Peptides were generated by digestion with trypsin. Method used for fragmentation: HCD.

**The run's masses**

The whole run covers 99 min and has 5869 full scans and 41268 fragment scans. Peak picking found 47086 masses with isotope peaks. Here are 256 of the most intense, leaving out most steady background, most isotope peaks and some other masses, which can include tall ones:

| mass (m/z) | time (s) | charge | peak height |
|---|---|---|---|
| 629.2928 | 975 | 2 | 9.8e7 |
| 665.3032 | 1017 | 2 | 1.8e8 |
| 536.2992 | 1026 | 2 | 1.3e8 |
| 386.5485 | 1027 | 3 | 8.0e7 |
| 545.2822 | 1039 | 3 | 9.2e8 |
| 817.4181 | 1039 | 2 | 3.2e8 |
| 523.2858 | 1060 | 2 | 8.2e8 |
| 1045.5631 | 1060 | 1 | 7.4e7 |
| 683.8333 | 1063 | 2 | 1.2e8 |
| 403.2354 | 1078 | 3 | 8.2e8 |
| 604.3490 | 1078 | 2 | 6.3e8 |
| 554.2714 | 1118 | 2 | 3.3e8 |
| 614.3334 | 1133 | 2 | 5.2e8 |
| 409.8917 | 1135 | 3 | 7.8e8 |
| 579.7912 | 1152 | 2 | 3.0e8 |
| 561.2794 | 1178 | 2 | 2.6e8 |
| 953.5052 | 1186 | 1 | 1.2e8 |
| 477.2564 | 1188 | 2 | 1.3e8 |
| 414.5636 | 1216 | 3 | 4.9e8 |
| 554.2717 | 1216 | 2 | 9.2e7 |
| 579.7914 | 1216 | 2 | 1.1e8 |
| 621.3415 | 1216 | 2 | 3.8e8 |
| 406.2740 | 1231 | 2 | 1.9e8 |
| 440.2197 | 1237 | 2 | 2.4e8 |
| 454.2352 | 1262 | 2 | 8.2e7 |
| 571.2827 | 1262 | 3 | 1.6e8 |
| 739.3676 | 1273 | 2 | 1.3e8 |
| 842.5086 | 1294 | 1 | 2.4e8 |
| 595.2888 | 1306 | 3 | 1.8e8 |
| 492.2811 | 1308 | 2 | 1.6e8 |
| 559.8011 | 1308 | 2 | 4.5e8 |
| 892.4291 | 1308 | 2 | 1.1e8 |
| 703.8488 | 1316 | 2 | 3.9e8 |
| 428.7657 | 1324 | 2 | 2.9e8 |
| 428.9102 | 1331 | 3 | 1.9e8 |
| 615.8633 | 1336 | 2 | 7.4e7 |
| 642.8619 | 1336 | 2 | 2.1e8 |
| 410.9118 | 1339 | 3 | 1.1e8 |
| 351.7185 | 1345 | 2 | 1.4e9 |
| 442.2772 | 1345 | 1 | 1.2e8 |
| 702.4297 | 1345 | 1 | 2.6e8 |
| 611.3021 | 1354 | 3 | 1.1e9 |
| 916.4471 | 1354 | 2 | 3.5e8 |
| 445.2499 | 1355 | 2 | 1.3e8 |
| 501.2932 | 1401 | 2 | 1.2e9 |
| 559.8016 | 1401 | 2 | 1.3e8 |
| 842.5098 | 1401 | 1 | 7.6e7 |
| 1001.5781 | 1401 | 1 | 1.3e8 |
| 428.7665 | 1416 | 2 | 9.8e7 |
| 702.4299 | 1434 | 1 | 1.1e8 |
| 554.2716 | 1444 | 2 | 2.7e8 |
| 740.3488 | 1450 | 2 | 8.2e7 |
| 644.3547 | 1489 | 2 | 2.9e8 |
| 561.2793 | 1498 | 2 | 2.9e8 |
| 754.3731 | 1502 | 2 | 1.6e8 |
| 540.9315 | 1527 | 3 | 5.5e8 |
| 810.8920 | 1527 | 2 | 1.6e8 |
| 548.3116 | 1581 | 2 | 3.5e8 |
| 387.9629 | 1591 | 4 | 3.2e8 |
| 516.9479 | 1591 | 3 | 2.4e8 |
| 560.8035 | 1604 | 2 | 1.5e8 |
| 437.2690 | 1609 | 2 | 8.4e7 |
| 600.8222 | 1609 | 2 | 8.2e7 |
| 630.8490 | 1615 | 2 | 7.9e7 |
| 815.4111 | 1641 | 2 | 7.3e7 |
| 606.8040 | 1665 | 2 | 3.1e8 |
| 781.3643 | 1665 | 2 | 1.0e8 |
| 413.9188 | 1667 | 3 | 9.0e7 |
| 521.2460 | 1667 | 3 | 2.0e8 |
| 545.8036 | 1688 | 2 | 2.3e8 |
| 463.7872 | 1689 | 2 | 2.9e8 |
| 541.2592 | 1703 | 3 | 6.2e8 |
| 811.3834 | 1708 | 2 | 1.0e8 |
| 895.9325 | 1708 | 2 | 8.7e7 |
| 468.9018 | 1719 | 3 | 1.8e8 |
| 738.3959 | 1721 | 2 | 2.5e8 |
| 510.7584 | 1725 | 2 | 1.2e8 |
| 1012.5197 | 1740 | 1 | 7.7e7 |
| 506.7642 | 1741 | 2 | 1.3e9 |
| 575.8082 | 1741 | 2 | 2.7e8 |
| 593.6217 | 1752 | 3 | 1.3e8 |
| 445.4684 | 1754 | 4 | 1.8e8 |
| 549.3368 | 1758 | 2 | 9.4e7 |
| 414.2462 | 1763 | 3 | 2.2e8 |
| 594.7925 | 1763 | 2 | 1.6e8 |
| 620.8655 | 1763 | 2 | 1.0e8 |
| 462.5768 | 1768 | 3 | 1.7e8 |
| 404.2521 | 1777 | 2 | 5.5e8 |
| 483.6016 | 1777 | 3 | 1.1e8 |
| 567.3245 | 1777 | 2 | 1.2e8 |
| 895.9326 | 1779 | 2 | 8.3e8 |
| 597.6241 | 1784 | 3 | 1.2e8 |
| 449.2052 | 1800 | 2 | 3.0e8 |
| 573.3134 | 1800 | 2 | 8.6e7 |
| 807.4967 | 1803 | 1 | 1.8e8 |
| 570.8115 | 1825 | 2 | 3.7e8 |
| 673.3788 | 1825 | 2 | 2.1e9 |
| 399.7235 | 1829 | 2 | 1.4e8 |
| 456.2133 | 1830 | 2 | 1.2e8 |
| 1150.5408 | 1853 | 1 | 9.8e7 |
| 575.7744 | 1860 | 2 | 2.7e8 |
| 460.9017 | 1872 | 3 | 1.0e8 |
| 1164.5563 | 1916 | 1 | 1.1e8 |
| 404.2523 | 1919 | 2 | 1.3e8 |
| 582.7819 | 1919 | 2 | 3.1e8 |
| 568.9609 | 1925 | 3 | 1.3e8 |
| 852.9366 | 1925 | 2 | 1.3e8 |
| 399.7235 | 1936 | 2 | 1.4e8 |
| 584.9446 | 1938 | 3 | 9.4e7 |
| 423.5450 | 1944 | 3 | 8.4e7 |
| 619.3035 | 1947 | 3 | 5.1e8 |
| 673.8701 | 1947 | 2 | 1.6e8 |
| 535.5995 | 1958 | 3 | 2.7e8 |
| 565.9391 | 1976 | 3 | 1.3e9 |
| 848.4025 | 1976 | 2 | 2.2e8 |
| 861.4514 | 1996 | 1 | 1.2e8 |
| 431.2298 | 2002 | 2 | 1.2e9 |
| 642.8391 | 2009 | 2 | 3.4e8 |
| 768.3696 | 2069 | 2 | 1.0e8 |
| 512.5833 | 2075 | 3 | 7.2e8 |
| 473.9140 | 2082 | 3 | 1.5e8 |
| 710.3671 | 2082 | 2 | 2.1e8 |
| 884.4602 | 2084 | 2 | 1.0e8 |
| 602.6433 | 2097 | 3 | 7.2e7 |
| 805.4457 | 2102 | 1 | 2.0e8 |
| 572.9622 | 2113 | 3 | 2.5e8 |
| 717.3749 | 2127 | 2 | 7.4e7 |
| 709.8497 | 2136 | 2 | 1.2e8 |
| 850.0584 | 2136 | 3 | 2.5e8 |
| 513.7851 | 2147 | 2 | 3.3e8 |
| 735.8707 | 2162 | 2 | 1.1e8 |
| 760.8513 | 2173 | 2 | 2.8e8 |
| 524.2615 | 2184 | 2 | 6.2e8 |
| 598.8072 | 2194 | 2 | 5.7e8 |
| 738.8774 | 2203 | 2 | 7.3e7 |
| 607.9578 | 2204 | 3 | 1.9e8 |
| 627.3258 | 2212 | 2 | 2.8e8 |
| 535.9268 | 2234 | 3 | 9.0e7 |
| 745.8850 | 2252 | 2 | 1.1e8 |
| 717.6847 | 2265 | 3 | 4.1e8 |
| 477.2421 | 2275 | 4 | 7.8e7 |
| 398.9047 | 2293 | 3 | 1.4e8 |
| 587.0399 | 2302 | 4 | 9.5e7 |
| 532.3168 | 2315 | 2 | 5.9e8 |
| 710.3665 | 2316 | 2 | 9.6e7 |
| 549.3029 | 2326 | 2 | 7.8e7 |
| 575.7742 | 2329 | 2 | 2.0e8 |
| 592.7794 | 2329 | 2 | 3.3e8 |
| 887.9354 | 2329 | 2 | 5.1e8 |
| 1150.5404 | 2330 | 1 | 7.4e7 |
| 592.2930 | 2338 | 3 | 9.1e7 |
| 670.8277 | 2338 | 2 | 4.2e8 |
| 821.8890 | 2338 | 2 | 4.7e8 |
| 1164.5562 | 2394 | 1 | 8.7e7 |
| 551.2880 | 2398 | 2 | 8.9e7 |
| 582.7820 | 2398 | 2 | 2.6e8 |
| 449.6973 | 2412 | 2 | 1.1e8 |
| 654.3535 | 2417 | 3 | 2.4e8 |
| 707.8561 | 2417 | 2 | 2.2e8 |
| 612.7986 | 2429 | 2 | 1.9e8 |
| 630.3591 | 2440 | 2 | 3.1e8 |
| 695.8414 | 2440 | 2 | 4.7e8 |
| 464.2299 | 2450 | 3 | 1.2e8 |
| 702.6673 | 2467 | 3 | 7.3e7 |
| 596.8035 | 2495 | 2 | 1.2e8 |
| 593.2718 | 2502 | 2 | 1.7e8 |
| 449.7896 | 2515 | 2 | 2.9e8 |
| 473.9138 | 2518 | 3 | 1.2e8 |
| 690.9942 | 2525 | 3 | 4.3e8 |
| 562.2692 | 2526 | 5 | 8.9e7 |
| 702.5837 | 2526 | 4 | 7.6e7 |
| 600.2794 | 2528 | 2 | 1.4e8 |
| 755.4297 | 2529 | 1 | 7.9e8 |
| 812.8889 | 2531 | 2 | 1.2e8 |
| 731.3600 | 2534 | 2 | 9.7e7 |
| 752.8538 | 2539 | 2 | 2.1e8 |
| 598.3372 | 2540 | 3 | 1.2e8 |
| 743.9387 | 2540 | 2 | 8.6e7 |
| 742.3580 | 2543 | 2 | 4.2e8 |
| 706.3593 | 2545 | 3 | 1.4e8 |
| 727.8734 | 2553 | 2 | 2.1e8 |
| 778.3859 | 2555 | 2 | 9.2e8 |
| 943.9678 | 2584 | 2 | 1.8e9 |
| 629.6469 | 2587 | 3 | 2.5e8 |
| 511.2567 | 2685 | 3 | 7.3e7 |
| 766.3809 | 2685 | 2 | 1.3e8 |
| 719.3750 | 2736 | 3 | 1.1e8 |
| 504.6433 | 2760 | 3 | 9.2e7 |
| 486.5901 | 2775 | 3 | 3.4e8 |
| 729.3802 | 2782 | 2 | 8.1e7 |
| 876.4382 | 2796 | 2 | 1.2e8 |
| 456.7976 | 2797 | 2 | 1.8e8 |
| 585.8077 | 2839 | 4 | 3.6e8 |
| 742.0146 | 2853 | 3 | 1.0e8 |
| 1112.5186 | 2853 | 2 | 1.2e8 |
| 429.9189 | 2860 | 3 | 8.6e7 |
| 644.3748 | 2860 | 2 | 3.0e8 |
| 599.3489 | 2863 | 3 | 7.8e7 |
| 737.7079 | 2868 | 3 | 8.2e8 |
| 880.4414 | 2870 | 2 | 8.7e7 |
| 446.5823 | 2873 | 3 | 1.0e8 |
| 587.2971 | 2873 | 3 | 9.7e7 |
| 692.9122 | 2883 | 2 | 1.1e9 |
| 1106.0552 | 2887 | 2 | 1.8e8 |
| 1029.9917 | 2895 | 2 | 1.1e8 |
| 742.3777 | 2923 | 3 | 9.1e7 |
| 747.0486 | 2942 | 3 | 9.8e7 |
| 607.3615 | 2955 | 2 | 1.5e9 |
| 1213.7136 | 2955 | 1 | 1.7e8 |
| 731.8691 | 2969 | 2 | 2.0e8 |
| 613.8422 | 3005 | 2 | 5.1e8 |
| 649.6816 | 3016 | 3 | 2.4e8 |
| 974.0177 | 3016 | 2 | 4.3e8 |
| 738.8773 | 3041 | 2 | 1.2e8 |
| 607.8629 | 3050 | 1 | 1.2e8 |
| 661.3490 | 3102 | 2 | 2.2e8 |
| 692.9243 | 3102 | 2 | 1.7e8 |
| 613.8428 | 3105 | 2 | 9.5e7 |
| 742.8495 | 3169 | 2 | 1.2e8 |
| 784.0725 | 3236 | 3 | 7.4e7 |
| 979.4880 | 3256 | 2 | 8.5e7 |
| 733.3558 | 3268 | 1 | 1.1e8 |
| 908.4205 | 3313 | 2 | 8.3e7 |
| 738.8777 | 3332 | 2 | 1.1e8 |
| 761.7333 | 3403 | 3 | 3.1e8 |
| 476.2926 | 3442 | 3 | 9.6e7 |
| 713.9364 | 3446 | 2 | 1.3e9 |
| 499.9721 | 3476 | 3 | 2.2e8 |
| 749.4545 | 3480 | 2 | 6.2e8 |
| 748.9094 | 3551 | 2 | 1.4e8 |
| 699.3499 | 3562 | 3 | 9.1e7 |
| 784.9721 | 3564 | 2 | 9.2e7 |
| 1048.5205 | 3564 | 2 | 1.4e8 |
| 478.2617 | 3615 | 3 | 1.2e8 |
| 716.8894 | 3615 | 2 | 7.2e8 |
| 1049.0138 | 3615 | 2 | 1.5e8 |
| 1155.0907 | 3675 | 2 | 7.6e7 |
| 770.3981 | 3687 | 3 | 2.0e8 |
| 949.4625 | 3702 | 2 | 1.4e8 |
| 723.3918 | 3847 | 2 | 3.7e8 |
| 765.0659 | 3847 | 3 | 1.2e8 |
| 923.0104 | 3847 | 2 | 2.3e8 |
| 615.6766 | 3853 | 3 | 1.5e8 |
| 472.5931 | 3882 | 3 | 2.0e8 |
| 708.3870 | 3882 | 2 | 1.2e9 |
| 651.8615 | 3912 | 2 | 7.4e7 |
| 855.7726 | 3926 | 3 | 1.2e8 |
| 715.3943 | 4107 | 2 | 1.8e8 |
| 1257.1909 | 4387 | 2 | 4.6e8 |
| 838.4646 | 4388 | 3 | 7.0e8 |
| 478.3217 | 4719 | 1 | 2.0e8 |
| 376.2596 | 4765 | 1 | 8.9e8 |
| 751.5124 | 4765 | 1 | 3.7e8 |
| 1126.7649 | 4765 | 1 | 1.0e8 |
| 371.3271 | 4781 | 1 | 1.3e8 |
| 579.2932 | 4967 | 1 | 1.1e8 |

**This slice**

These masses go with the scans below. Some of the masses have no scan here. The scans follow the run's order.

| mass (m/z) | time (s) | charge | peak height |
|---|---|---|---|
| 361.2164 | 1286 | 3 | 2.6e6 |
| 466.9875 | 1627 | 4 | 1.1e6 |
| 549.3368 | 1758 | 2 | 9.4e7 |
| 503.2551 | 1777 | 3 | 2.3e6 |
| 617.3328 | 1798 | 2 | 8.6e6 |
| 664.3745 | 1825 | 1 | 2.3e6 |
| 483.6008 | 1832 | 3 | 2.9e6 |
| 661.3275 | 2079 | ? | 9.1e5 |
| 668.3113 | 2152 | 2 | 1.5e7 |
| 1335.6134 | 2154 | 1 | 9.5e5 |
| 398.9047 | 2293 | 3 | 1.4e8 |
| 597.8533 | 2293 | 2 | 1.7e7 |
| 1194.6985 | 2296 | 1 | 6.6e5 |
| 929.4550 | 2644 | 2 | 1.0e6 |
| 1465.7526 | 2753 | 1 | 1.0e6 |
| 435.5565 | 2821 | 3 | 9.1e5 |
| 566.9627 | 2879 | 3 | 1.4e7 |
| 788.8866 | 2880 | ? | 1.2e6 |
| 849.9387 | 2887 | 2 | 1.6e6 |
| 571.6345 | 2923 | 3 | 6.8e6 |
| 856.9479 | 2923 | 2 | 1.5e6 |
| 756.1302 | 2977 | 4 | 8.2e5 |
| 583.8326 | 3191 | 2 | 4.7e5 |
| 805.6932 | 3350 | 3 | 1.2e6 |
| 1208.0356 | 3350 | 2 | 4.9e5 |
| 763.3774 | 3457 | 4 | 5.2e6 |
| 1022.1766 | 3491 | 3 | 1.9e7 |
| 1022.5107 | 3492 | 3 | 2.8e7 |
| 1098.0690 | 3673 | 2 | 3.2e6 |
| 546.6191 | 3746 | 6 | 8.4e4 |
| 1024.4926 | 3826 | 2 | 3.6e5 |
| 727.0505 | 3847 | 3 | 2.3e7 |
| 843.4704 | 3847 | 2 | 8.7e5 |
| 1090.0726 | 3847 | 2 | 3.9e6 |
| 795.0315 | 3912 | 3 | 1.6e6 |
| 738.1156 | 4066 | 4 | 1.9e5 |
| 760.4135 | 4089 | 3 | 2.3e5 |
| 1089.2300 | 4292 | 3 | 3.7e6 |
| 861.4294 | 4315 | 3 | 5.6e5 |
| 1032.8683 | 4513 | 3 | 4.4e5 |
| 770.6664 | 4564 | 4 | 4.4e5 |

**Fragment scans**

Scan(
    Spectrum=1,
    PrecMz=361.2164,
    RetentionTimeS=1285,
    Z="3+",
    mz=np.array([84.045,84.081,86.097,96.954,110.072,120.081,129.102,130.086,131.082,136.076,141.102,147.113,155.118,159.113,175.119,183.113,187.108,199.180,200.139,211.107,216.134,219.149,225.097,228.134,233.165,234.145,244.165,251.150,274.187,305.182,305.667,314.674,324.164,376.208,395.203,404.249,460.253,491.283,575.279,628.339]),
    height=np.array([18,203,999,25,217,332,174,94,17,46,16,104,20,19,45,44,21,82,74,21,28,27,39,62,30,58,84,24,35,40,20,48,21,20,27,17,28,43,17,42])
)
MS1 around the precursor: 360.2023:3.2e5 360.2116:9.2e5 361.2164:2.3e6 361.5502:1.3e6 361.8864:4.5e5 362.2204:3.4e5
Labelled peaks: 147.11 = y1 +K; 234.15 = y2 +S; 305.18 = y3 +A; 404.25 = y4 +V; 491.28 = y5 +S; 628.34 = y6 +H; 314.67 = y6^2; 129.10 = y1-18; 130.09 = y1-17; 216.13 = y2-18; 305.67 = y6-18^2; 199.18 = a2; 159.11 = int SV-28; 187.11 = int SV; 200.14 = int LN-28; 225.10 = int HS; 228.13 = int LN; 251.15 = int LH; 324.16 = int HSV; 395.20 = int HSVA; 84.08 = immonium K-17; 86.10 = immonium L/I; 110.07 = immonium H
First choice: LLNLHSVASK (confidence 0.95)

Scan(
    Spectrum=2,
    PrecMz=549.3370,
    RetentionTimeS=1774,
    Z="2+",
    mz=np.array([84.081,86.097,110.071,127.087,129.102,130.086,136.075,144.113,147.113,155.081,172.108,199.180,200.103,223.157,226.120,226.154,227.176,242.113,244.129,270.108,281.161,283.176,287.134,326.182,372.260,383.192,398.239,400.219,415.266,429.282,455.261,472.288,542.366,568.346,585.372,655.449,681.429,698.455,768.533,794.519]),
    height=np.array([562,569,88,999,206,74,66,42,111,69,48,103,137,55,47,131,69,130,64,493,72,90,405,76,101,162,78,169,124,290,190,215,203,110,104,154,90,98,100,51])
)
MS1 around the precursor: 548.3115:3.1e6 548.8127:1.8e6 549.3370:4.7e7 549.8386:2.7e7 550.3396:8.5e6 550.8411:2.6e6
Labelled peaks: 472.29 = y4; 585.37 = y5 +L; 698.46 = y6 +L; 287.13 = b3 +(+43.01)-AAT; 400.22 = b4 +L; 455.26 = y4-17; 568.35 = y5-17; 681.43 = y6-17; 794.52 = y7-17; 86.10 = immonium L/I
First choice: (+43.01)-AATLLLSPLR (confidence 0.35); else QSAIPIVNKK (confidence 0.05)
Another sequence also explains some of the peaks.

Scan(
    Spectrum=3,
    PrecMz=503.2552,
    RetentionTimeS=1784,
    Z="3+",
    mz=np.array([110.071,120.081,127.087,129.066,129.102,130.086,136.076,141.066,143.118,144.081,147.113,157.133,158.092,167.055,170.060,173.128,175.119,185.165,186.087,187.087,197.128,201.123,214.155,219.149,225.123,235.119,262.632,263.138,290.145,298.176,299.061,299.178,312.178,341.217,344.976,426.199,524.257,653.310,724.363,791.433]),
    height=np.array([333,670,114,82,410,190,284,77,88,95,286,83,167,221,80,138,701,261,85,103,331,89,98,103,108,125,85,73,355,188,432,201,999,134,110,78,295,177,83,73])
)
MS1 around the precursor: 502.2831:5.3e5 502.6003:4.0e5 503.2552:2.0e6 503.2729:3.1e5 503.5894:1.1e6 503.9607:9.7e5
Labelled peaks: 175.12 = y1 +R; 312.18 = y2 +H; 524.26 = y4 +PD; 262.63 = y4^2; 158.09 = y1-17; 225.12 = b2-17; 426.20 = b4-18; 724.36 = b7-18; 214.16 = a2; 110.07 = immonium H
First choice: QLDSINALEPDHR (confidence 0.90)

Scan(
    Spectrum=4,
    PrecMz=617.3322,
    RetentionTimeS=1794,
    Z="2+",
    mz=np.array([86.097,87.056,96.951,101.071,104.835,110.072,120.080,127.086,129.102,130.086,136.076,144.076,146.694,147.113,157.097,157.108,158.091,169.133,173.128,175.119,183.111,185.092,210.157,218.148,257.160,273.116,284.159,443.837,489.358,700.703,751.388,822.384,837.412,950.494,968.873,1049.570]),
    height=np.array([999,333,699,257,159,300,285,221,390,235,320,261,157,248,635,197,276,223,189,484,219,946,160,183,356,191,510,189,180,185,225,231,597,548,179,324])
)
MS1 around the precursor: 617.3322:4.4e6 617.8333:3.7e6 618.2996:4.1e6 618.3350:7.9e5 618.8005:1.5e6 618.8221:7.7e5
Labelled peaks: 175.12 = y1 +R; 837.41 = y7; 950.49 = y8 +L; 1049.57 = y9 +V; 185.09 = b2 +SP; 284.16 = b3 +V; 157.11 = y1-18; 158.09 = y1-17; 157.10 = a2; 273.12 = int SAN; 86.10 = immonium L/I; 87.06 = immonium N; 136.08 = immonium Y
First choice: SPVLSANIYNR (confidence 0.70)

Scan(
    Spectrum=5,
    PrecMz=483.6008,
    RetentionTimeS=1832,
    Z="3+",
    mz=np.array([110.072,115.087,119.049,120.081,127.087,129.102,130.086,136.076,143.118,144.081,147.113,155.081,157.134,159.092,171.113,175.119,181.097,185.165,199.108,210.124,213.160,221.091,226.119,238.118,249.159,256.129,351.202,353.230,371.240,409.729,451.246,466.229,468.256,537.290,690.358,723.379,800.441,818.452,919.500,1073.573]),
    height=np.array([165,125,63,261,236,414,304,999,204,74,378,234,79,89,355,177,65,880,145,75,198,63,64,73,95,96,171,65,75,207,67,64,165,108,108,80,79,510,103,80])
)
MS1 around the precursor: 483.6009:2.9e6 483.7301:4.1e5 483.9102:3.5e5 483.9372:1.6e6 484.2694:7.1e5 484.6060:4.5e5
Labelled peaks: 147.11 = y1 +K; 351.20 = y3 +GF; 466.23 = y4 +D; 818.45 = y7 +PVR; 409.73 = y7^2; 919.50 = y8 +T; 1073.57 = y10 +GP; 537.29 = y10^2; 213.16 = b2 +VL; 129.10 = y1-18; 130.09 = y1-17; 800.44 = y7-18; 451.25 = y8-18^2; 185.17 = a2; 127.09 = int GP-28; 155.08 = int GP; 171.11 = int PT-28; 181.10 = int PT-18; 199.11 = int PT; 221.09 = int YG; 238.12 = int GPT-18; 256.13 = int GPT; 353.23 = int PVR; 468.26 = int PVRD; 120.08 = immonium F; 136.08 = immonium Y
First choice: VLYGPTPVRDGFK (confidence 0.99)

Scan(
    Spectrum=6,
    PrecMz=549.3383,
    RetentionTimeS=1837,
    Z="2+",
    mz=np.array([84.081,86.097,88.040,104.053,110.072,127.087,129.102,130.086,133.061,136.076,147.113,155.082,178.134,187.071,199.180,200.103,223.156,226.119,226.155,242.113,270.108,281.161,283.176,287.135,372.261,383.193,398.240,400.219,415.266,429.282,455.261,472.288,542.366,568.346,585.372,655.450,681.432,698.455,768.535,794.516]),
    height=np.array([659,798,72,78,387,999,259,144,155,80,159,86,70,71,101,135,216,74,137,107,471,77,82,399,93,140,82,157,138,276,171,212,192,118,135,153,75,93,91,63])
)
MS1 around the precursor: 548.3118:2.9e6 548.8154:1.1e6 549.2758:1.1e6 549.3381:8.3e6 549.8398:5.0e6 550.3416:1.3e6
Labelled peaks: 472.29 = y4; 585.37 = y5 +L; 698.46 = y6 +L; 287.14 = b3 +(+43.01)-AAT; 400.22 = b4 +L; 455.26 = y4-17; 568.35 = y5-17; 681.43 = y6-17; 794.52 = y7-17; 86.10 = immonium L/I
First choice: (+43.01)-AATLLLSPLR (confidence 0.40)

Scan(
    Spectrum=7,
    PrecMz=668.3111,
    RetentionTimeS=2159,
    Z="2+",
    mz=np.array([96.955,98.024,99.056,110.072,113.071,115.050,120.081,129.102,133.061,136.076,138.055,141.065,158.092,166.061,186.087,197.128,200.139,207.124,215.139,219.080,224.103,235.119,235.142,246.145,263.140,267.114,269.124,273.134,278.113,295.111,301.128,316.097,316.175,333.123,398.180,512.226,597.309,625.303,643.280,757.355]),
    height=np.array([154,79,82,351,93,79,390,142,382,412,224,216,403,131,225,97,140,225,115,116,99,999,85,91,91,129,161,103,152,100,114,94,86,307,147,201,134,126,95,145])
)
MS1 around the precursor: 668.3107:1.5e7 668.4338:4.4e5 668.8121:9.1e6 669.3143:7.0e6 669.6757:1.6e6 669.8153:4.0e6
Labelled peaks: 133.06 = y1 +N; 246.15 = y2 +L; 186.09 = b2 +NA; 333.12 = b3 +M(+15.99); 115.05 = y1-18; 643.28 = y5-17; 269.12 = b3-64; 316.10 = b3-17; 398.18 = b7-18^2; 158.09 = a2; 197.13 = int VP; 207.12 = int PH-28; 219.08 = int AM(+15.99); 235.12 = int PH; 267.11 = int M(+15.99)F-28; 273.13 = int HY-28; 278.11 = int YN; 295.11 = int M(+15.99)F; 301.13 = int HY; 512.23 = int PHYN; 110.07 = immonium H; 120.08 = immonium F; 136.08 = immonium Y
First choice: NAM(+15.99)FVPHYNLN (confidence 0.99)

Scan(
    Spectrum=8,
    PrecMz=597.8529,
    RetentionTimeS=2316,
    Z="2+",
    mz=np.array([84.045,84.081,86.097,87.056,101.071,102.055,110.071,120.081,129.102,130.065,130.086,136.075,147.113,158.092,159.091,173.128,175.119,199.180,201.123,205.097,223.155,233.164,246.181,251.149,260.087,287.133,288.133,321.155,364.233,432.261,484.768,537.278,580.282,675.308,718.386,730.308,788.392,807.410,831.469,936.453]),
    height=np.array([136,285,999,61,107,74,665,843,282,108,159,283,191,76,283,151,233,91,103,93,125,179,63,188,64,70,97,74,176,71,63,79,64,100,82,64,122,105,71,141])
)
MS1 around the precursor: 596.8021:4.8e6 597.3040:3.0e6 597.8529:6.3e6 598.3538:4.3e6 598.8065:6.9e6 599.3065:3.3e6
Labelled peaks: 147.11 = y1 +K; 246.18 = y2 +V; 432.26 = y3 +W; 718.39 = y6 +SAQ; 831.47 = y7 +L; 484.77 = y8^2 +H; 364.23 = b3 +LLH; 129.10 = y1-18; 130.09 = y1-17; 199.18 = a2; 173.13 = int LS-28; 201.12 = int LS; 223.16 = int LH-28; 251.15 = int LH; 287.13 = int SAQ; 84.05 = immonium Q-17; 84.08 = immonium K-17; 86.10 = immonium L/I; 101.07 = immonium Q; 110.07 = immonium H; 159.09 = immonium W
First choice: LLHLSAQWVK (confidence 0.99)

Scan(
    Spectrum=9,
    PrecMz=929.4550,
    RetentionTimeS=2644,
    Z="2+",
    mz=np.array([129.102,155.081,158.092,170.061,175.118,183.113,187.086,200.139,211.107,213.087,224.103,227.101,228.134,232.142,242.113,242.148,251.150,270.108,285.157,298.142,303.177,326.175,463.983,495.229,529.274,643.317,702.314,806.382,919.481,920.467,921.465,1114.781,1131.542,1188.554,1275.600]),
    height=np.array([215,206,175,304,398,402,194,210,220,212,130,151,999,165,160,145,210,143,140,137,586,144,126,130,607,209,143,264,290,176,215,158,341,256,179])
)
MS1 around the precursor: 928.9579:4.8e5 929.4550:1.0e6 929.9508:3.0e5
Labelled peaks: none made
First choice: unknown

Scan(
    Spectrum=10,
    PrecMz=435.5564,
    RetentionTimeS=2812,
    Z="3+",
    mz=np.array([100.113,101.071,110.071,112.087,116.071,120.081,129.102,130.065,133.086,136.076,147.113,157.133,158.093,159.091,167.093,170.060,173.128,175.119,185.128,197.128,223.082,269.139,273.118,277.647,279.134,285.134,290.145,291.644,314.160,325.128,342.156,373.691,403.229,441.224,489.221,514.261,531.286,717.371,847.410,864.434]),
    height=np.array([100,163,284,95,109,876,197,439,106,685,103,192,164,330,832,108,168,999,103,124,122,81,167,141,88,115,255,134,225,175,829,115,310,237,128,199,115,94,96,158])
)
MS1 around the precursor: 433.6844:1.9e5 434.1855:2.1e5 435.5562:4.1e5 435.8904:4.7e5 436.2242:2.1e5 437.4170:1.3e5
Labelled peaks: 175.12 = y1 +R; 290.15 = y2 +D; 403.23 = y3 +I; 531.29 = y4 +Q; 717.37 = y5 +W; 864.43 = y6 +F; 441.22 = b3 +(+57.02)-VFH; 158.09 = y1-17; 273.12 = y2-17; 514.26 = y4-17; 847.41 = y6-17; 129.10 = a1; 285.13 = int FH; 101.07 = immonium Q; 110.07 = immonium H; 112.09 = immonium R-17; 120.08 = immonium F; 159.09 = immonium W
First choice: (+57.02)-VFHFWQIDR (confidence 0.45); else VFH(+57.02)FWQIDR (confidence 0.30)
Positional isomers that this scan does not fully resolve.

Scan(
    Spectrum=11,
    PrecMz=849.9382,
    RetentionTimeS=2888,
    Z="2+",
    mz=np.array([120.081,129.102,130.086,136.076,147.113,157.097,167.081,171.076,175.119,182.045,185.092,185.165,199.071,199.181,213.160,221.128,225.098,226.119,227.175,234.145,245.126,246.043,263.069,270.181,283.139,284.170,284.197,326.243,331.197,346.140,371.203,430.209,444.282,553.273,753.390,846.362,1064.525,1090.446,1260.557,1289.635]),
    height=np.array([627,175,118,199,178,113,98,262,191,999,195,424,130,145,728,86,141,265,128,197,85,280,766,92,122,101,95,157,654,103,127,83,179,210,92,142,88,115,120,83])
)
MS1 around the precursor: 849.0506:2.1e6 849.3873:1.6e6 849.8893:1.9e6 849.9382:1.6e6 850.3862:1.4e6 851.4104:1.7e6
Labelled peaks: 147.11 = y1 +K; 284.17 = y2 +H; 371.20 = y3 +S; 1090.45 = y9; 1260.56 = y11 +GL; 213.16 = b2 +VL; 326.24 = b3 +L; 129.10 = y1-18; 130.09 = y1-17; 185.17 = a2; 284.20 = int LLG
First choice: VLLLGLSC(+57.02)DDLESHK (confidence 0.99)
Looks chimeric with: DM(+15.99)FPQGFETADLPSK, charge 2, m/z 849.89; its peaks: 234.15 = y2; 263.07 = b2; 331.20 = y3; 444.28 = y4; 1064.53 = y10; 1289.64 = y12

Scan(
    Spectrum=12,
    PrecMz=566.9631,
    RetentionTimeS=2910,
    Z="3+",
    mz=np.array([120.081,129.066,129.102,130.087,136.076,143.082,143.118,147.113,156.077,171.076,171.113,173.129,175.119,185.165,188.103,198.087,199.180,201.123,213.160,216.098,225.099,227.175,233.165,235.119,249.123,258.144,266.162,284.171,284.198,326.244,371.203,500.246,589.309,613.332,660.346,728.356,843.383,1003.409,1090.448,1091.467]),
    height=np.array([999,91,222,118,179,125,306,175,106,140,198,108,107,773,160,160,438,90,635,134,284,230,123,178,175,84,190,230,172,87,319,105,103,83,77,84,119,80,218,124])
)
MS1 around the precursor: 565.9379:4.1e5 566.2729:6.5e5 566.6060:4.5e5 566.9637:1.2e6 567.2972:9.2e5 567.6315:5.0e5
The same neutral mass as scan 11, in a different charge state and at about the same time. Recurring here: scan 11's b2, b3, y1, y2, y3 and y9.
Labelled peaks: 147.11 = y1 +K; 284.17 = y2 +H; 371.20 = y3 +S; 500.25 = y4 +E; 613.33 = y5 +L; 728.36 = y6 +D; 843.38 = y7 +D; 1003.41 = y8 +C(+57.02); 1090.45 = y9 +S; 213.16 = b2 +VL; 326.24 = b3 +L; 129.10 = y1-18; 130.09 = y1-17; 266.16 = y2-18; 185.17 = a2; 258.14 = int GLS; 284.20 = int LLG
First choice: VLLLGLSC(+57.02)DDLESHK (confidence 0.99)

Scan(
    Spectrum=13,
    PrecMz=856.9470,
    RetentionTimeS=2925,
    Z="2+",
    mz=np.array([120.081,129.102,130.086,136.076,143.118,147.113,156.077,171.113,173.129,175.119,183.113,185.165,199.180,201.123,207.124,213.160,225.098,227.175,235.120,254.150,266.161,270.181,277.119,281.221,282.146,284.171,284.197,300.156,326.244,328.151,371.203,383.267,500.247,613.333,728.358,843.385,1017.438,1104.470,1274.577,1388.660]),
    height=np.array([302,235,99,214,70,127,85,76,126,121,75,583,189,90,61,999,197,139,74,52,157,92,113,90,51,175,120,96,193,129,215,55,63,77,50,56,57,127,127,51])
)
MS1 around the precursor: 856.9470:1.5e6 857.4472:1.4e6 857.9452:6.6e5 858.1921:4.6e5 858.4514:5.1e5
Compared with scan 12, this peptide measures about 14.01 Da heavier. Recurring here: that scan's b3, y1, y2, y3, y4, y5, y6 and y7. Shifted by that mass: scan 12's y8 to 1017.44, y9 to 1104.47.
Labelled peaks: 147.11 = y1 +K; 284.17 = y2 +H; 371.20 = y3 +S; 500.25 = y4 +E; 613.33 = y5 +L; 728.36 = y6 +D; 843.39 = y7 +D; 1017.44 = y8 +C(+71.04); 1104.47 = y9 +S; 1274.58 = y11 +GL; 213.16 = b2 +VL; 326.24 = b3 +L; 129.10 = y1-18; 130.09 = y1-17; 266.16 = y2-18; 185.17 = a2; 143.12 = int LG-28; 171.11 = int LG; 173.13 = int LS-28; 183.11 = int LS-18; 199.18 = int LL-28; 201.12 = int LS; 225.10 = int SH; 227.18 = int LL; 284.20 = int LLG
First choice: VLLLGLSC(+71.04)DDLESHK (confidence 0.90)

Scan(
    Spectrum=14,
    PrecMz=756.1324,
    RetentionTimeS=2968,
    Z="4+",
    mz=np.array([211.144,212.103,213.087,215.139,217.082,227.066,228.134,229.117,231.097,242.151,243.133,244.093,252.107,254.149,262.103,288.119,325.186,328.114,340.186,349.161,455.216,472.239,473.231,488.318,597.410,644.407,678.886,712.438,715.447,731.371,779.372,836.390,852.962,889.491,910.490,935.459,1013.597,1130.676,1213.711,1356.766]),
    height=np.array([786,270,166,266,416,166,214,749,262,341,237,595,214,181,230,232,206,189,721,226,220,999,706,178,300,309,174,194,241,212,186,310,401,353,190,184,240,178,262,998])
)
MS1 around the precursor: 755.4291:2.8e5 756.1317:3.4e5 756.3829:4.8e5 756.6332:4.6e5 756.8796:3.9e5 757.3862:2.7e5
Labelled peaks: 488.32 = y4; 644.41 = y6 +GV; 715.45 = y7 +A; 889.49 = y8 +C(+71.04); 1130.68 = y10 +LK; 1356.77 = y12 +PE; 678.89 = y12^2; 852.96 = y15^2 +PNH; 229.12 = b2 +VE; 228.13 = int AGV; 242.15 = int AGL; 288.12 = int SEA; 340.19 = int PEL; 349.16 = int PNH
First choice: VESEAGLTETWNPNHPELKC(+71.04)AGVSLIR (confidence 0.40)

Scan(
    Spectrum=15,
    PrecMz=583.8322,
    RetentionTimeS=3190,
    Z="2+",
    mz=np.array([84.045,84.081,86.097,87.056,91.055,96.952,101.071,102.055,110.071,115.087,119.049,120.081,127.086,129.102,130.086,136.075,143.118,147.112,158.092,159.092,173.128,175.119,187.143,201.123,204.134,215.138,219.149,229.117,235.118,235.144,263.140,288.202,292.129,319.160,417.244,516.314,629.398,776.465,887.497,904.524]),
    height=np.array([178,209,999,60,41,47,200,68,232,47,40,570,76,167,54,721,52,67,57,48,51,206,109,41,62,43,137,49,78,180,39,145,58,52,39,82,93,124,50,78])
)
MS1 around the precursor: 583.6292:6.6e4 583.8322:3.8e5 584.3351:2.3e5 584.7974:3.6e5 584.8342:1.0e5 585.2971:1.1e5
Labelled peaks: 175.12 = y1 +R; 288.20 = y2 +I; 417.24 = y3 +E; 516.31 = y4 +V; 629.40 = y5 +I; 776.47 = y6 +F; 904.52 = y7 +Q; 263.14 = b2 +VY; 158.09 = y1-17; 887.50 = y7-17; 235.14 = a2; 201.12 = int VE-28; 229.12 = int VE; 292.13 = int YQ; 84.05 = immonium E-18; 86.10 = immonium L/I; 101.07 = immonium Q; 102.06 = immonium E; 120.08 = immonium F; 136.08 = immonium Y
First choice: VYQFIVEIR (confidence 0.99)

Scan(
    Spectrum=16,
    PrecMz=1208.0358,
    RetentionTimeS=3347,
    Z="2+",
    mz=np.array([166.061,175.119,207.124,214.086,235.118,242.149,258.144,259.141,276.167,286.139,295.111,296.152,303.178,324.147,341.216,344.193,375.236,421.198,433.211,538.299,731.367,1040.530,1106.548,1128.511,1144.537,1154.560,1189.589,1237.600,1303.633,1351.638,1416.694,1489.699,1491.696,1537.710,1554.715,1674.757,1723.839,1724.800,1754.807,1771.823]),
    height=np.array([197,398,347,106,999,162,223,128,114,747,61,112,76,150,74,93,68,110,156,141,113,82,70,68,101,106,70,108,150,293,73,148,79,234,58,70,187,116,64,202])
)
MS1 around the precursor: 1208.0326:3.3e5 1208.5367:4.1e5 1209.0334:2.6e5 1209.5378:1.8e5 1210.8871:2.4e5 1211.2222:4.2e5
Labelled peaks: 175.12 = y1 +R; 276.17 = y2 +T; 375.24 = y3 +V; 538.30 = y4 +Y; 1040.53 = y9; 1154.56 = y10 +N; 286.14 = b3 +DGI; 433.21 = b4 +F; 259.14 = y2-17; 1237.60 = y11-64; 1351.64 = y12-64; 258.14 = a3; 421.20 = int PHW
First choice: DGIFM(+15.99)PHWNM(+15.99)NANSVMYVTR (confidence 0.85)

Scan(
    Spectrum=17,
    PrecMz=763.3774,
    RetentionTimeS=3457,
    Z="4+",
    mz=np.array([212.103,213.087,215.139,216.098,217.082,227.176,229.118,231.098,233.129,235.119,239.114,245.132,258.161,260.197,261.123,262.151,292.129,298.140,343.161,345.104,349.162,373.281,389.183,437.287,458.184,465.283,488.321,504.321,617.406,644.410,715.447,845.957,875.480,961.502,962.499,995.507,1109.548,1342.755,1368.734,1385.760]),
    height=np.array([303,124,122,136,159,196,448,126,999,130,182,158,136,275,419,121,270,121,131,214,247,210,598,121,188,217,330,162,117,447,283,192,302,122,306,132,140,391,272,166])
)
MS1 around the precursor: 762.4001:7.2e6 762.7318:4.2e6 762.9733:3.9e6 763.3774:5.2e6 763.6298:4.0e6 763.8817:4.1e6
Labelled peaks: none made
First choice: none found

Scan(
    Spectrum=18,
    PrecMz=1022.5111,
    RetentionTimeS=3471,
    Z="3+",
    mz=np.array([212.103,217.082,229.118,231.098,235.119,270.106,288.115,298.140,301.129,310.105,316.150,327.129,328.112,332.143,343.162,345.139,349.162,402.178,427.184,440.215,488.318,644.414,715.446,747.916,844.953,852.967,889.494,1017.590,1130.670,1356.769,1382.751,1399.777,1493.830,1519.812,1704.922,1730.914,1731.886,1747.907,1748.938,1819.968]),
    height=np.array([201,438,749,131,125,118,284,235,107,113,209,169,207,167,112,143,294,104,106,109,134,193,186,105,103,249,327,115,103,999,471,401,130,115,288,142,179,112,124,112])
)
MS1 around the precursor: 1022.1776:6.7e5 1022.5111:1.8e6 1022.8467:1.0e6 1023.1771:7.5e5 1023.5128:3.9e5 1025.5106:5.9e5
Labelled peaks: 488.32 = y4; 644.41 = y6 +GV; 715.45 = y7 +A; 229.12 = b2 +VE; 316.15 = b3 +S; 1382.75 = y12-18; 1519.81 = y13-18; 1730.91 = y15-18; 1731.89 = y15-17; 298.14 = b3-18; 427.18 = b4-18; 332.14 = int TET; 345.14 = int SEAG; 349.16 = int PNH; 402.18 = int TWN
First choice: VESEAGLTETWNPNHPELK(+58.01)C(+57.02)AGVSLIR (confidence 0.35)

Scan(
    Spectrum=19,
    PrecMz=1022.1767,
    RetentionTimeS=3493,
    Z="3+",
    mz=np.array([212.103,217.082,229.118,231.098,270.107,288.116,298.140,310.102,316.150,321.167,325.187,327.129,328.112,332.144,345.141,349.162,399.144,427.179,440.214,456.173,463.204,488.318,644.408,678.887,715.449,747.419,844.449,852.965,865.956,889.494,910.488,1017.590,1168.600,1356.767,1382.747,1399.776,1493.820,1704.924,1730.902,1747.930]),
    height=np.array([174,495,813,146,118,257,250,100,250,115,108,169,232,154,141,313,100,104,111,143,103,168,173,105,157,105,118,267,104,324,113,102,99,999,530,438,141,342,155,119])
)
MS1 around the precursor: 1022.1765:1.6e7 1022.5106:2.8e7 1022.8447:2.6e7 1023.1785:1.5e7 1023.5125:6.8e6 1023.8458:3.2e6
Labelled peaks: 488.32 = y4; 644.41 = y6 +GV; 715.45 = y7 +A; 1399.78 = y12; 1747.93 = y15 +PNH; 229.12 = b2 +VE; 316.15 = b3 +S; 1382.75 = y12-17; 1730.90 = y15-17; 865.96 = y15-17^2; 298.14 = b3-18; 427.18 = b4-18; 332.14 = int TET; 345.14 = int SEAG; 349.16 = int PNH; 463.20 = int NPNH
First choice: VESEAGLTETWNPNHPELK(+57.02)C(+57.02)AGVSLIR (confidence 0.30); else VESEAGLTETWNPNHPE(+57.02)LKC(+57.02)AGVSLIR (confidence 0.05)
Positional isomers that this scan does not fully resolve.

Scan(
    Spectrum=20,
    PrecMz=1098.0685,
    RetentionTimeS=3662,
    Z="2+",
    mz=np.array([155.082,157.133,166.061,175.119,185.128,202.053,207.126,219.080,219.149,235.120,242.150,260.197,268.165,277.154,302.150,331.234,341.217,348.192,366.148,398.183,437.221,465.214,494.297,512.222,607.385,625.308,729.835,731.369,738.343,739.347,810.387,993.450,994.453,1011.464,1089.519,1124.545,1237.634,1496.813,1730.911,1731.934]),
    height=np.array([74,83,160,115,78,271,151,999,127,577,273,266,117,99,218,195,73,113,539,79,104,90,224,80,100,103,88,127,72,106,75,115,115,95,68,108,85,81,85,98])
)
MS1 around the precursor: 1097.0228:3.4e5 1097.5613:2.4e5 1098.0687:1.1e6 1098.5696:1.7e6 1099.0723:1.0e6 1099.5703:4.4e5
Labelled peaks: 260.20 = y2 +LK; 331.23 = y3 +A; 494.30 = y4 +Y; 607.39 = y5 +I; 1496.81 = y13; 1730.91 = y15 +PH; 219.08 = b2 +AM(+15.99); 366.15 = b3 +F; 465.21 = b4 +V; 1089.52 = b9; 738.34 = b13^2; 155.08 = b2-64; 302.15 = b3-64; 437.22 = a4; 157.13 = int AL-28; 185.13 = int AL; 207.13 = int PH-28; 235.12 = int PH; 277.15 = int IY; 348.19 = int IYA; 398.18 = int PHY; 512.22 = int PHYN; 625.31 = int PHYNL; 739.35 = int PHYNLN
First choice: AM(+15.99)FVPHYNLNANSIIYALK (confidence 0.50); else AM(+15.99)FVPHYNLNANSILYALK (confidence 0.50)
Leucine and isoleucine cannot be told apart here.

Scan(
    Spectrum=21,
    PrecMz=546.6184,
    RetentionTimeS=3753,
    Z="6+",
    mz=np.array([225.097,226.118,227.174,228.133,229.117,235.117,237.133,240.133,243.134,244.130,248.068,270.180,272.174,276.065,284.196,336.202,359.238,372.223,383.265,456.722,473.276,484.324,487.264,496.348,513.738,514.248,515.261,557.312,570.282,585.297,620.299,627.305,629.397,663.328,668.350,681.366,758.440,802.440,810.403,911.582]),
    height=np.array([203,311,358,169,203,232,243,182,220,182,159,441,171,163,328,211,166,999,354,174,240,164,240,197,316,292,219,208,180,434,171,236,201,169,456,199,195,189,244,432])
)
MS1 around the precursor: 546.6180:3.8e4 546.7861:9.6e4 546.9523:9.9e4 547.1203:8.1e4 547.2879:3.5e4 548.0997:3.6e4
Labelled peaks: 372.22 = y4; 681.37 = y7 +AHT; 810.40 = y8 +E; 496.35 = b5; 228.13 = y5-18^2
First choice: VLLLGLSC(+57.02)DDLESHKEWIKDIEAHTPGAK (confidence 0.60)

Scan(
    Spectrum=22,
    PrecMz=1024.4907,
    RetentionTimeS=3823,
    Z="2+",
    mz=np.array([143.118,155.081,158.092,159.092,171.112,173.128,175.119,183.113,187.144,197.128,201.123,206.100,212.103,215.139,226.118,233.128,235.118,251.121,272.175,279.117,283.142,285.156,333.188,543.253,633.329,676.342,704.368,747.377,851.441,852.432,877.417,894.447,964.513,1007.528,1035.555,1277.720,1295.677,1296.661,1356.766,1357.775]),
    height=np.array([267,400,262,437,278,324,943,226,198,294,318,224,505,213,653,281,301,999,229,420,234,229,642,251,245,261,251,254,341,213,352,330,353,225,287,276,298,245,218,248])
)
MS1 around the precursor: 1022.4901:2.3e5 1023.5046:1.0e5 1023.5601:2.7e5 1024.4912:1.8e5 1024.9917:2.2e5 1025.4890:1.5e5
Labelled peaks: none made
First choice: no reliable match

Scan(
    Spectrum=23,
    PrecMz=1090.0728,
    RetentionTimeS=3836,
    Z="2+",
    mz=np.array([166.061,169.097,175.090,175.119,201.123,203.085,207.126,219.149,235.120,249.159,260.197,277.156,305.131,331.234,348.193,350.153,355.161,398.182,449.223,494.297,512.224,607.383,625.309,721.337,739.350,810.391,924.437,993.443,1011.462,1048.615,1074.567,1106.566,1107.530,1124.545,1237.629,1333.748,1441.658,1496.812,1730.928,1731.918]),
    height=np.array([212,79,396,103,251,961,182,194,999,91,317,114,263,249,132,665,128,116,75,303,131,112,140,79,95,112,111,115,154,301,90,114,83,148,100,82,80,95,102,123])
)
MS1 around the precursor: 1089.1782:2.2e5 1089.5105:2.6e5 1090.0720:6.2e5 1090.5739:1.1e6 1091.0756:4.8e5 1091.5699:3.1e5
Labelled peaks: 260.20 = y2 +LK; 331.23 = y3 +A; 494.30 = y4 +Y; 607.38 = y5 +I; 1333.75 = y12; 1496.81 = y13 +Y; 1730.93 = y15 +PH; 203.09 = b2 +AM; 350.15 = b3 +F; 449.22 = b4 +V; 1441.66 = b13-18; 721.34 = b13-18^2; 175.09 = a2; 201.12 = int SI; 235.12 = int PH; 249.16 = int IY-28; 277.16 = int IY; 348.19 = int IYA; 398.18 = int PHY; 512.22 = int PHYN; 625.31 = int PHYNL; 739.35 = int PHYNLN; 1731.92 = y15+i
First choice: AMFVPHYNLNANSIIYALK (confidence 0.50); else AMFVPHYNLNANSILYALK (confidence 0.50)
Leucine and isoleucine cannot be told apart here.

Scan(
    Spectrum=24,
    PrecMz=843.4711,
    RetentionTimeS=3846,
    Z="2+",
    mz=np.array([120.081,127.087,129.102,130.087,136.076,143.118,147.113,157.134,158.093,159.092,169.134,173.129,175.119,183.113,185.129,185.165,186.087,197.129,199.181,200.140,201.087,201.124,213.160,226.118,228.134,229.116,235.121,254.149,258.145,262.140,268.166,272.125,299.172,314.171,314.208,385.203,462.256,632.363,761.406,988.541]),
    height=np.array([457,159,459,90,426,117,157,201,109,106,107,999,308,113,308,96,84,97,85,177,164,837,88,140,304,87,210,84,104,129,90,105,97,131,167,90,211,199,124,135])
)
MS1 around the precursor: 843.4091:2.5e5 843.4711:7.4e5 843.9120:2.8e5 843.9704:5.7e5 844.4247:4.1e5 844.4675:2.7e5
Labelled peaks: 147.11 = y1 +K; 262.14 = y2 +D; 462.26 = y4 +SL; 632.36 = y6 +GL; 761.41 = y7 +E; 988.54 = y9 +NI; 201.12 = b2 +TV; 314.21 = b3 +L; 129.10 = y1-18; 130.09 = y1-17; 183.11 = b2-18; 173.13 = a2; 258.15 = int GLS; 272.13 = int AEA; 299.17 = int AIN; 314.17 = int LAE
First choice: TVLAEAINIEGLSLDK (confidence 0.99)

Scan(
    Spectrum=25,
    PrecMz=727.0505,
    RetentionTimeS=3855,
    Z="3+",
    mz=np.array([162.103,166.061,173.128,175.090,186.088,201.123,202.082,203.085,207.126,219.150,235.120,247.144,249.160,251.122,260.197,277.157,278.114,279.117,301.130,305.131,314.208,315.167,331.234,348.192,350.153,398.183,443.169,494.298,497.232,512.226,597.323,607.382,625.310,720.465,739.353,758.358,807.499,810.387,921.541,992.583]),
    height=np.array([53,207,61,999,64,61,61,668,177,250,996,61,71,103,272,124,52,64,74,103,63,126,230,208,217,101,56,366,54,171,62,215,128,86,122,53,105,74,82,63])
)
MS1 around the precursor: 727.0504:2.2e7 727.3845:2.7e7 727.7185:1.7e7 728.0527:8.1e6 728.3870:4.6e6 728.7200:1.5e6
Labelled peaks: 260.20 = y2 +LK; 331.23 = y3 +A; 494.30 = y4 +Y; 607.38 = y5 +I; 720.47 = y6 +I; 807.50 = y7 +S; 921.54 = y8 +N; 992.58 = y9 +A; 203.09 = b2 +AM; 350.15 = b3 +F; 314.21 = y3-17; 175.09 = a2; 173.13 = int SI-28; 186.09 = int NA; 201.12 = int SI; 202.08 = int NS; 207.13 = int PH-28; 219.15 = int FV-28; 235.12 = int PH; 247.14 = int FV; 249.16 = int IY-28; 251.12 = int MF-28; 277.16 = int IY; 278.11 = int YN; 279.12 = int MF; 301.13 = int HY; 315.17 = int NSI; 348.19 = int IYA; 398.18 = int PHY; 512.23 = int PHYN; 625.31 = int PHYNL; 739.35 = int PHYNLN
First choice: AMFVPHYNLNANSIIYALK (confidence 0.50); else AMFVPHYNLNANSILYALK (confidence 0.50)
Leucine and isoleucine cannot be told apart here.

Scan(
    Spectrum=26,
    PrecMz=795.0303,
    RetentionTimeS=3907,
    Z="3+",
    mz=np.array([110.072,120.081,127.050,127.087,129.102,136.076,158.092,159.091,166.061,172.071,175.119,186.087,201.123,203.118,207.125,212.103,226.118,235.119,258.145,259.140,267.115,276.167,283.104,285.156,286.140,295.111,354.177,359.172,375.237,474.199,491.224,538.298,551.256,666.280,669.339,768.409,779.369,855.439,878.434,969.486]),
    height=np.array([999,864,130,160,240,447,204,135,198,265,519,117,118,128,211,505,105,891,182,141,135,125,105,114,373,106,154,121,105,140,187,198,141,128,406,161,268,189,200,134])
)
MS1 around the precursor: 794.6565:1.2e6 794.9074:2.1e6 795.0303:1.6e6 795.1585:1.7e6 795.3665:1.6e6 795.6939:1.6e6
Against scan 16, this peptide measures about 31.99 Da lighter. The peaks in common include that scan's b3, y1, y2, y3 and y4.
Labelled peaks: 175.12 = y1 +R; 276.17 = y2 +T; 375.24 = y3 +V; 538.30 = y4 +Y; 669.34 = y5 +M; 768.41 = y6 +V; 855.44 = y7 +S; 969.49 = y8 +N; 286.14 = b3 +DGI; 158.09 = y1-17; 259.14 = y2-17; 258.15 = a3; 186.09 = int NA; 201.12 = int VT; 207.13 = int PH-28; 235.12 = int PH; 267.12 = int MY-28; 295.11 = int MY; 666.28 = int PHWNM; 110.07 = immonium H; 120.08 = immonium F; 136.08 = immonium Y; 159.09 = immonium W
First choice: DGIFMPHWNMNANSVMYVTR (confidence 0.90)

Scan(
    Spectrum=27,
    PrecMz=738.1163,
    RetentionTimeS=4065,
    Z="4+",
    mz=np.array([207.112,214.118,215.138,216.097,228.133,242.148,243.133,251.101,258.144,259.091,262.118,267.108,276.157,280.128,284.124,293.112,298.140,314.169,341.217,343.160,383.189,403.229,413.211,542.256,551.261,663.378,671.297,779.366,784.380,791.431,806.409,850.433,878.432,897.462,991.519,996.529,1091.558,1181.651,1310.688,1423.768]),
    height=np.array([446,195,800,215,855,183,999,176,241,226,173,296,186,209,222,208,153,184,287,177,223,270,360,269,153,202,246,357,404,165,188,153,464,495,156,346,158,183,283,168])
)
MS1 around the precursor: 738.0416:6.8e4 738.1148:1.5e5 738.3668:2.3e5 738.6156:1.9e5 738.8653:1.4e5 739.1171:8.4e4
Labelled peaks: 276.16 = y2 +EK; 413.21 = y3 +H; 207.11 = y3^2; 542.26 = y4 +E; 671.30 = y5 +E; 784.38 = y6 +L; 897.46 = y7 +L; 996.53 = y8 +V; 1181.65 = y9 +K(+57.02); 1310.69 = y10 +E; 1423.77 = y11 +I; 228.13 = b2 +NI; 341.22 = b3 +L; 258.14 = y2-18; 215.14 = int LE-28; 216.10 = int NT; 243.13 = int LE; 259.09 = int EE; 262.12 = int FN; 267.11 = int EH; 293.11 = int YE; 314.17 = int LEA
First choice: NILEASFNTDYEEIEK(+57.02)VLLEEHEK (confidence 0.85)

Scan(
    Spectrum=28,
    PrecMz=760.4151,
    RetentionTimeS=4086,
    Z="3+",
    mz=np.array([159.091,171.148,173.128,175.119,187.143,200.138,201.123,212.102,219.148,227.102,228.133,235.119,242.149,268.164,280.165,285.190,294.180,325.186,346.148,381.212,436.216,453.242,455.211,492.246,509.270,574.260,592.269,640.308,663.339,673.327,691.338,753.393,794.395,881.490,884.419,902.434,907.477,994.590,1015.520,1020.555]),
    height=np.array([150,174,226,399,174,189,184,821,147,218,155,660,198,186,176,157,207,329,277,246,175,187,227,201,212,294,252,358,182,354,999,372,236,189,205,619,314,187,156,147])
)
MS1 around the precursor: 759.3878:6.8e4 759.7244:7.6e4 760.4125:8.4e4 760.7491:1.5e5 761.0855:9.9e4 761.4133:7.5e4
Labelled peaks: none made
First choice: no confident match

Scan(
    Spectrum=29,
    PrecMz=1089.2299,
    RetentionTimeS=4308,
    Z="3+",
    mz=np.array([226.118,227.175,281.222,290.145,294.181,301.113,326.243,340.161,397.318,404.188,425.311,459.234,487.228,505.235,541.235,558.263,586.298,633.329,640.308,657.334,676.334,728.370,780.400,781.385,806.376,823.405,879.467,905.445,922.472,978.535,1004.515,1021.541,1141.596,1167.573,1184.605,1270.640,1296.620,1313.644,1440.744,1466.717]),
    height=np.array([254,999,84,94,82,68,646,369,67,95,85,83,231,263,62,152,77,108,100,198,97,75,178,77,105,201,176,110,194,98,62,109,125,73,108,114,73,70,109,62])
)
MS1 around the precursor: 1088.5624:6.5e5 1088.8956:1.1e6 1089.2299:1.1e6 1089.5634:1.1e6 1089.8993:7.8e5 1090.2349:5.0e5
Labelled peaks: 290.15 = y2 +DR; 404.19 = y3 +N; 505.24 = y4 +T; 633.33 = y5 +K; 780.40 = y6 +F; 879.47 = y7 +V; 978.54 = y8 +V; 1141.60 = y9 +Y; 1270.64 = y10 +E; 1440.74 = y12 +GL; 487.23 = y4-18; 340.16 = int PQN; 586.30 = int PQNFV
First choice: VVVPQNFVVAEQAGEEEGLEYVVFKTNDR (confidence 0.90)

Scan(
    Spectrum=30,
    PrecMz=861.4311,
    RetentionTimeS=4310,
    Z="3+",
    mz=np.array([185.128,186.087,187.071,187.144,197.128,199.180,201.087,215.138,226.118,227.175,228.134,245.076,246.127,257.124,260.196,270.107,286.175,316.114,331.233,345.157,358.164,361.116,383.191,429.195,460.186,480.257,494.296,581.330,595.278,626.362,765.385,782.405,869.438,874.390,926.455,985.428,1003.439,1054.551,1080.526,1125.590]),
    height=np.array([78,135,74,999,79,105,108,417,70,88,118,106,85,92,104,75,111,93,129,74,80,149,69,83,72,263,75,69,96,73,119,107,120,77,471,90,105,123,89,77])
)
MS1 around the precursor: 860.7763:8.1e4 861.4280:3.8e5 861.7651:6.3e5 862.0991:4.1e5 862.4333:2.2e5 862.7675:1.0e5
Labelled peaks: none made
First choice: no reliable match

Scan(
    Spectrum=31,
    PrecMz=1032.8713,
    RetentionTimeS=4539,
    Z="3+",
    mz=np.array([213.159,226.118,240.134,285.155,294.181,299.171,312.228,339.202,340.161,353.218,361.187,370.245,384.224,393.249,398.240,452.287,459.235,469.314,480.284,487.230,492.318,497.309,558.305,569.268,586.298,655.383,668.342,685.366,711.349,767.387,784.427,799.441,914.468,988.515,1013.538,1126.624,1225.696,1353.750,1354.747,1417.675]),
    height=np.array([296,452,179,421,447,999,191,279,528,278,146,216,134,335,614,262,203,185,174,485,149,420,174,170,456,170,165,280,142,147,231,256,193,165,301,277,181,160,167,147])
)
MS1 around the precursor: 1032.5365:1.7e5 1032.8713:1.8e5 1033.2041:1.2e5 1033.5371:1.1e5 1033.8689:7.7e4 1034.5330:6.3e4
Labelled peaks: 799.44 = y8; 914.47 = y9 +D; 1013.54 = y10 +V; 1126.62 = y11 +I; 1225.70 = y12 +V; 1353.75 = y13 +Q; 711.35 = b6; 1354.75 = y13+i
First choice: HAM(+15.99)EIIHLLTDQN(+0.98)PIQVIVDAVVNSGPR (confidence 0.40); else HAM(+15.99)EIIHLLTDQ(+0.98)NPIQVIVDAVVNSGPR (confidence 0.30); else HAM(+15.99)EIIHLLTDQNPIQ(+0.98)VIVDAVVNSGPR (confidence 0.10); else HAM(+15.99)EIIHLLTDQNPIQVIVDAVVNSGPR isolated at M+1 (confidence 0.05)

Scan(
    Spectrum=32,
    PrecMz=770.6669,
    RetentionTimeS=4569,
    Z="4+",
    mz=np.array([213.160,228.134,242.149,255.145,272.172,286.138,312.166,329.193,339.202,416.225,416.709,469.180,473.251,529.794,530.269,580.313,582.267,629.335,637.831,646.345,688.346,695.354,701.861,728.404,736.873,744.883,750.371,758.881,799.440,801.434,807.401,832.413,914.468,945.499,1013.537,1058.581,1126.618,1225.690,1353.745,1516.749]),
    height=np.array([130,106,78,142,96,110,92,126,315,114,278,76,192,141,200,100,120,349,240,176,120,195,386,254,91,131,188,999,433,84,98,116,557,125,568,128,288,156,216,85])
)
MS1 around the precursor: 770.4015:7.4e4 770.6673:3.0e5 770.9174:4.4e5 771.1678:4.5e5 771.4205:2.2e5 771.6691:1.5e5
Labelled peaks: 272.17 = y2 +PR; 329.19 = y3 +G; 416.23 = y4 +S; 530.27 = y5 +N; 629.34 = y6 +V; 728.40 = y7 +V; 799.44 = y8 +A; 914.47 = y9 +D; 1013.54 = y10 +V; 1126.62 = y11 +I; 1225.69 = y12 +V; 1353.75 = y13 +Q; 582.27 = b5; 695.35 = b6 +I; 832.41 = b7 +H; 416.71 = b7^2; 945.50 = b8 +L; 473.25 = b8^2; 1058.58 = b9 +L; 529.79 = b9^2; 580.31 = b10^2 +T; 637.83 = b11^2 +D; 701.86 = b12^2 +Q; 1516.75 = b13 +N; 758.88 = b13^2; 807.40 = b14^2 +P; 255.15 = y2-17; 312.17 = y3-17; 750.37 = b13-17^2; 213.16 = int VI; 228.13 = int QV; 242.15 = int IQ; 286.14 = int VDA; 339.20 = int PIQ
First choice: HAMEIIHLLTDQNPIQVIVDAVVNSGPR (confidence 0.99)

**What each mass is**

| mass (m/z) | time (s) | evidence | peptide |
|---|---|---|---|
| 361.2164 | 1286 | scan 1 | LLNLHSVASK |
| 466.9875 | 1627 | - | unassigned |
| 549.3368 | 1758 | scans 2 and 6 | (+43.01)-AATLLLSPLR (only a guess) |
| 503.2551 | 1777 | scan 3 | QLDSINALEPDHR |
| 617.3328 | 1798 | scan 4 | SPVLSANIYNR (uncertain) |
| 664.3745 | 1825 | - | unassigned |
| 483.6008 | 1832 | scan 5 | VLYGPTPVRDGFK |
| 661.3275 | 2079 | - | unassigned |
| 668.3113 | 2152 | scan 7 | NAM(+15.99)FVPHYNLN |
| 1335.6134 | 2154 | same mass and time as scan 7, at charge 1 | NAM(+15.99)FVPHYNLN |
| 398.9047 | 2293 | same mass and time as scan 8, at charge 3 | LLHLSAQWVK |
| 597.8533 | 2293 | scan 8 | LLHLSAQWVK |
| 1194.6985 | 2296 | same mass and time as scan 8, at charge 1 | LLHLSAQWVK |
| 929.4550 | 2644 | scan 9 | unassigned |
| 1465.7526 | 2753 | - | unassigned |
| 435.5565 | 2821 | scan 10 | (+57.02)-VFHFWQIDR (only a guess) |
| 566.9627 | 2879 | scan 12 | VLLLGLSC(+57.02)DDLESHK |
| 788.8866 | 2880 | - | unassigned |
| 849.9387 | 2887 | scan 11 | VLLLGLSC(+57.02)DDLESHK |
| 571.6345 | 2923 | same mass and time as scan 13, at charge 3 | VLLLGLSC(+71.04)DDLESHK |
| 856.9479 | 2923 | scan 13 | VLLLGLSC(+71.04)DDLESHK |
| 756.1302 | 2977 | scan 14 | VESEAGLTETWNPNHPELKC(+71.04)AGVSLIR (only a guess) |
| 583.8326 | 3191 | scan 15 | VYQFIVEIR |
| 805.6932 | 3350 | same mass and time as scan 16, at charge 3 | DGIFM(+15.99)PHWNM(+15.99)NANSVMYVTR |
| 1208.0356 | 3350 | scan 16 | DGIFM(+15.99)PHWNM(+15.99)NANSVMYVTR |
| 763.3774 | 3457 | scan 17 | unassigned |
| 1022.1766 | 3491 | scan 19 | VESEAGLTETWNPNHPELK(+57.02)C(+57.02)AGVSLIR (only a guess) |
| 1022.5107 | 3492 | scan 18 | VESEAGLTETWNPNHPELK(+58.01)C(+57.02)AGVSLIR (only a guess) |
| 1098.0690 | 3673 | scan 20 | AM(+15.99)FVPHYNLNANSIIYALK (I or L uncertain) |
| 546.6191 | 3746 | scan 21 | VLLLGLSC(+57.02)DDLESHKEWIKDIEAHTPGAK (uncertain) |
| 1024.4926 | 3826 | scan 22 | unassigned |
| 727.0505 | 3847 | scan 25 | AMFVPHYNLNANSIIYALK (I or L uncertain) |
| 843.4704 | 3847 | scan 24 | TVLAEAINIEGLSLDK |
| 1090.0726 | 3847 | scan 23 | AMFVPHYNLNANSIIYALK (I or L uncertain) |
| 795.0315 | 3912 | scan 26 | DGIFMPHWNMNANSVMYVTR |
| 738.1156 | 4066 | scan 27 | NILEASFNTDYEEIEK(+57.02)VLLEEHEK |
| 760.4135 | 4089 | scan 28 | unassigned |
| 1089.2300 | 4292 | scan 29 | VVVPQNFVVAEQAGEEEGLEYVVFKTNDR |
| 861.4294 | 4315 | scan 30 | unassigned |
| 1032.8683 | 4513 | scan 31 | HAM(+15.99)EIIHLLTDQN(+0.98)PIQVIVDAVVNSGPR (only a guess) |
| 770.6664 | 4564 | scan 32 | HAMEIIHLLTDQNPIQVIVDAVVNSGPR |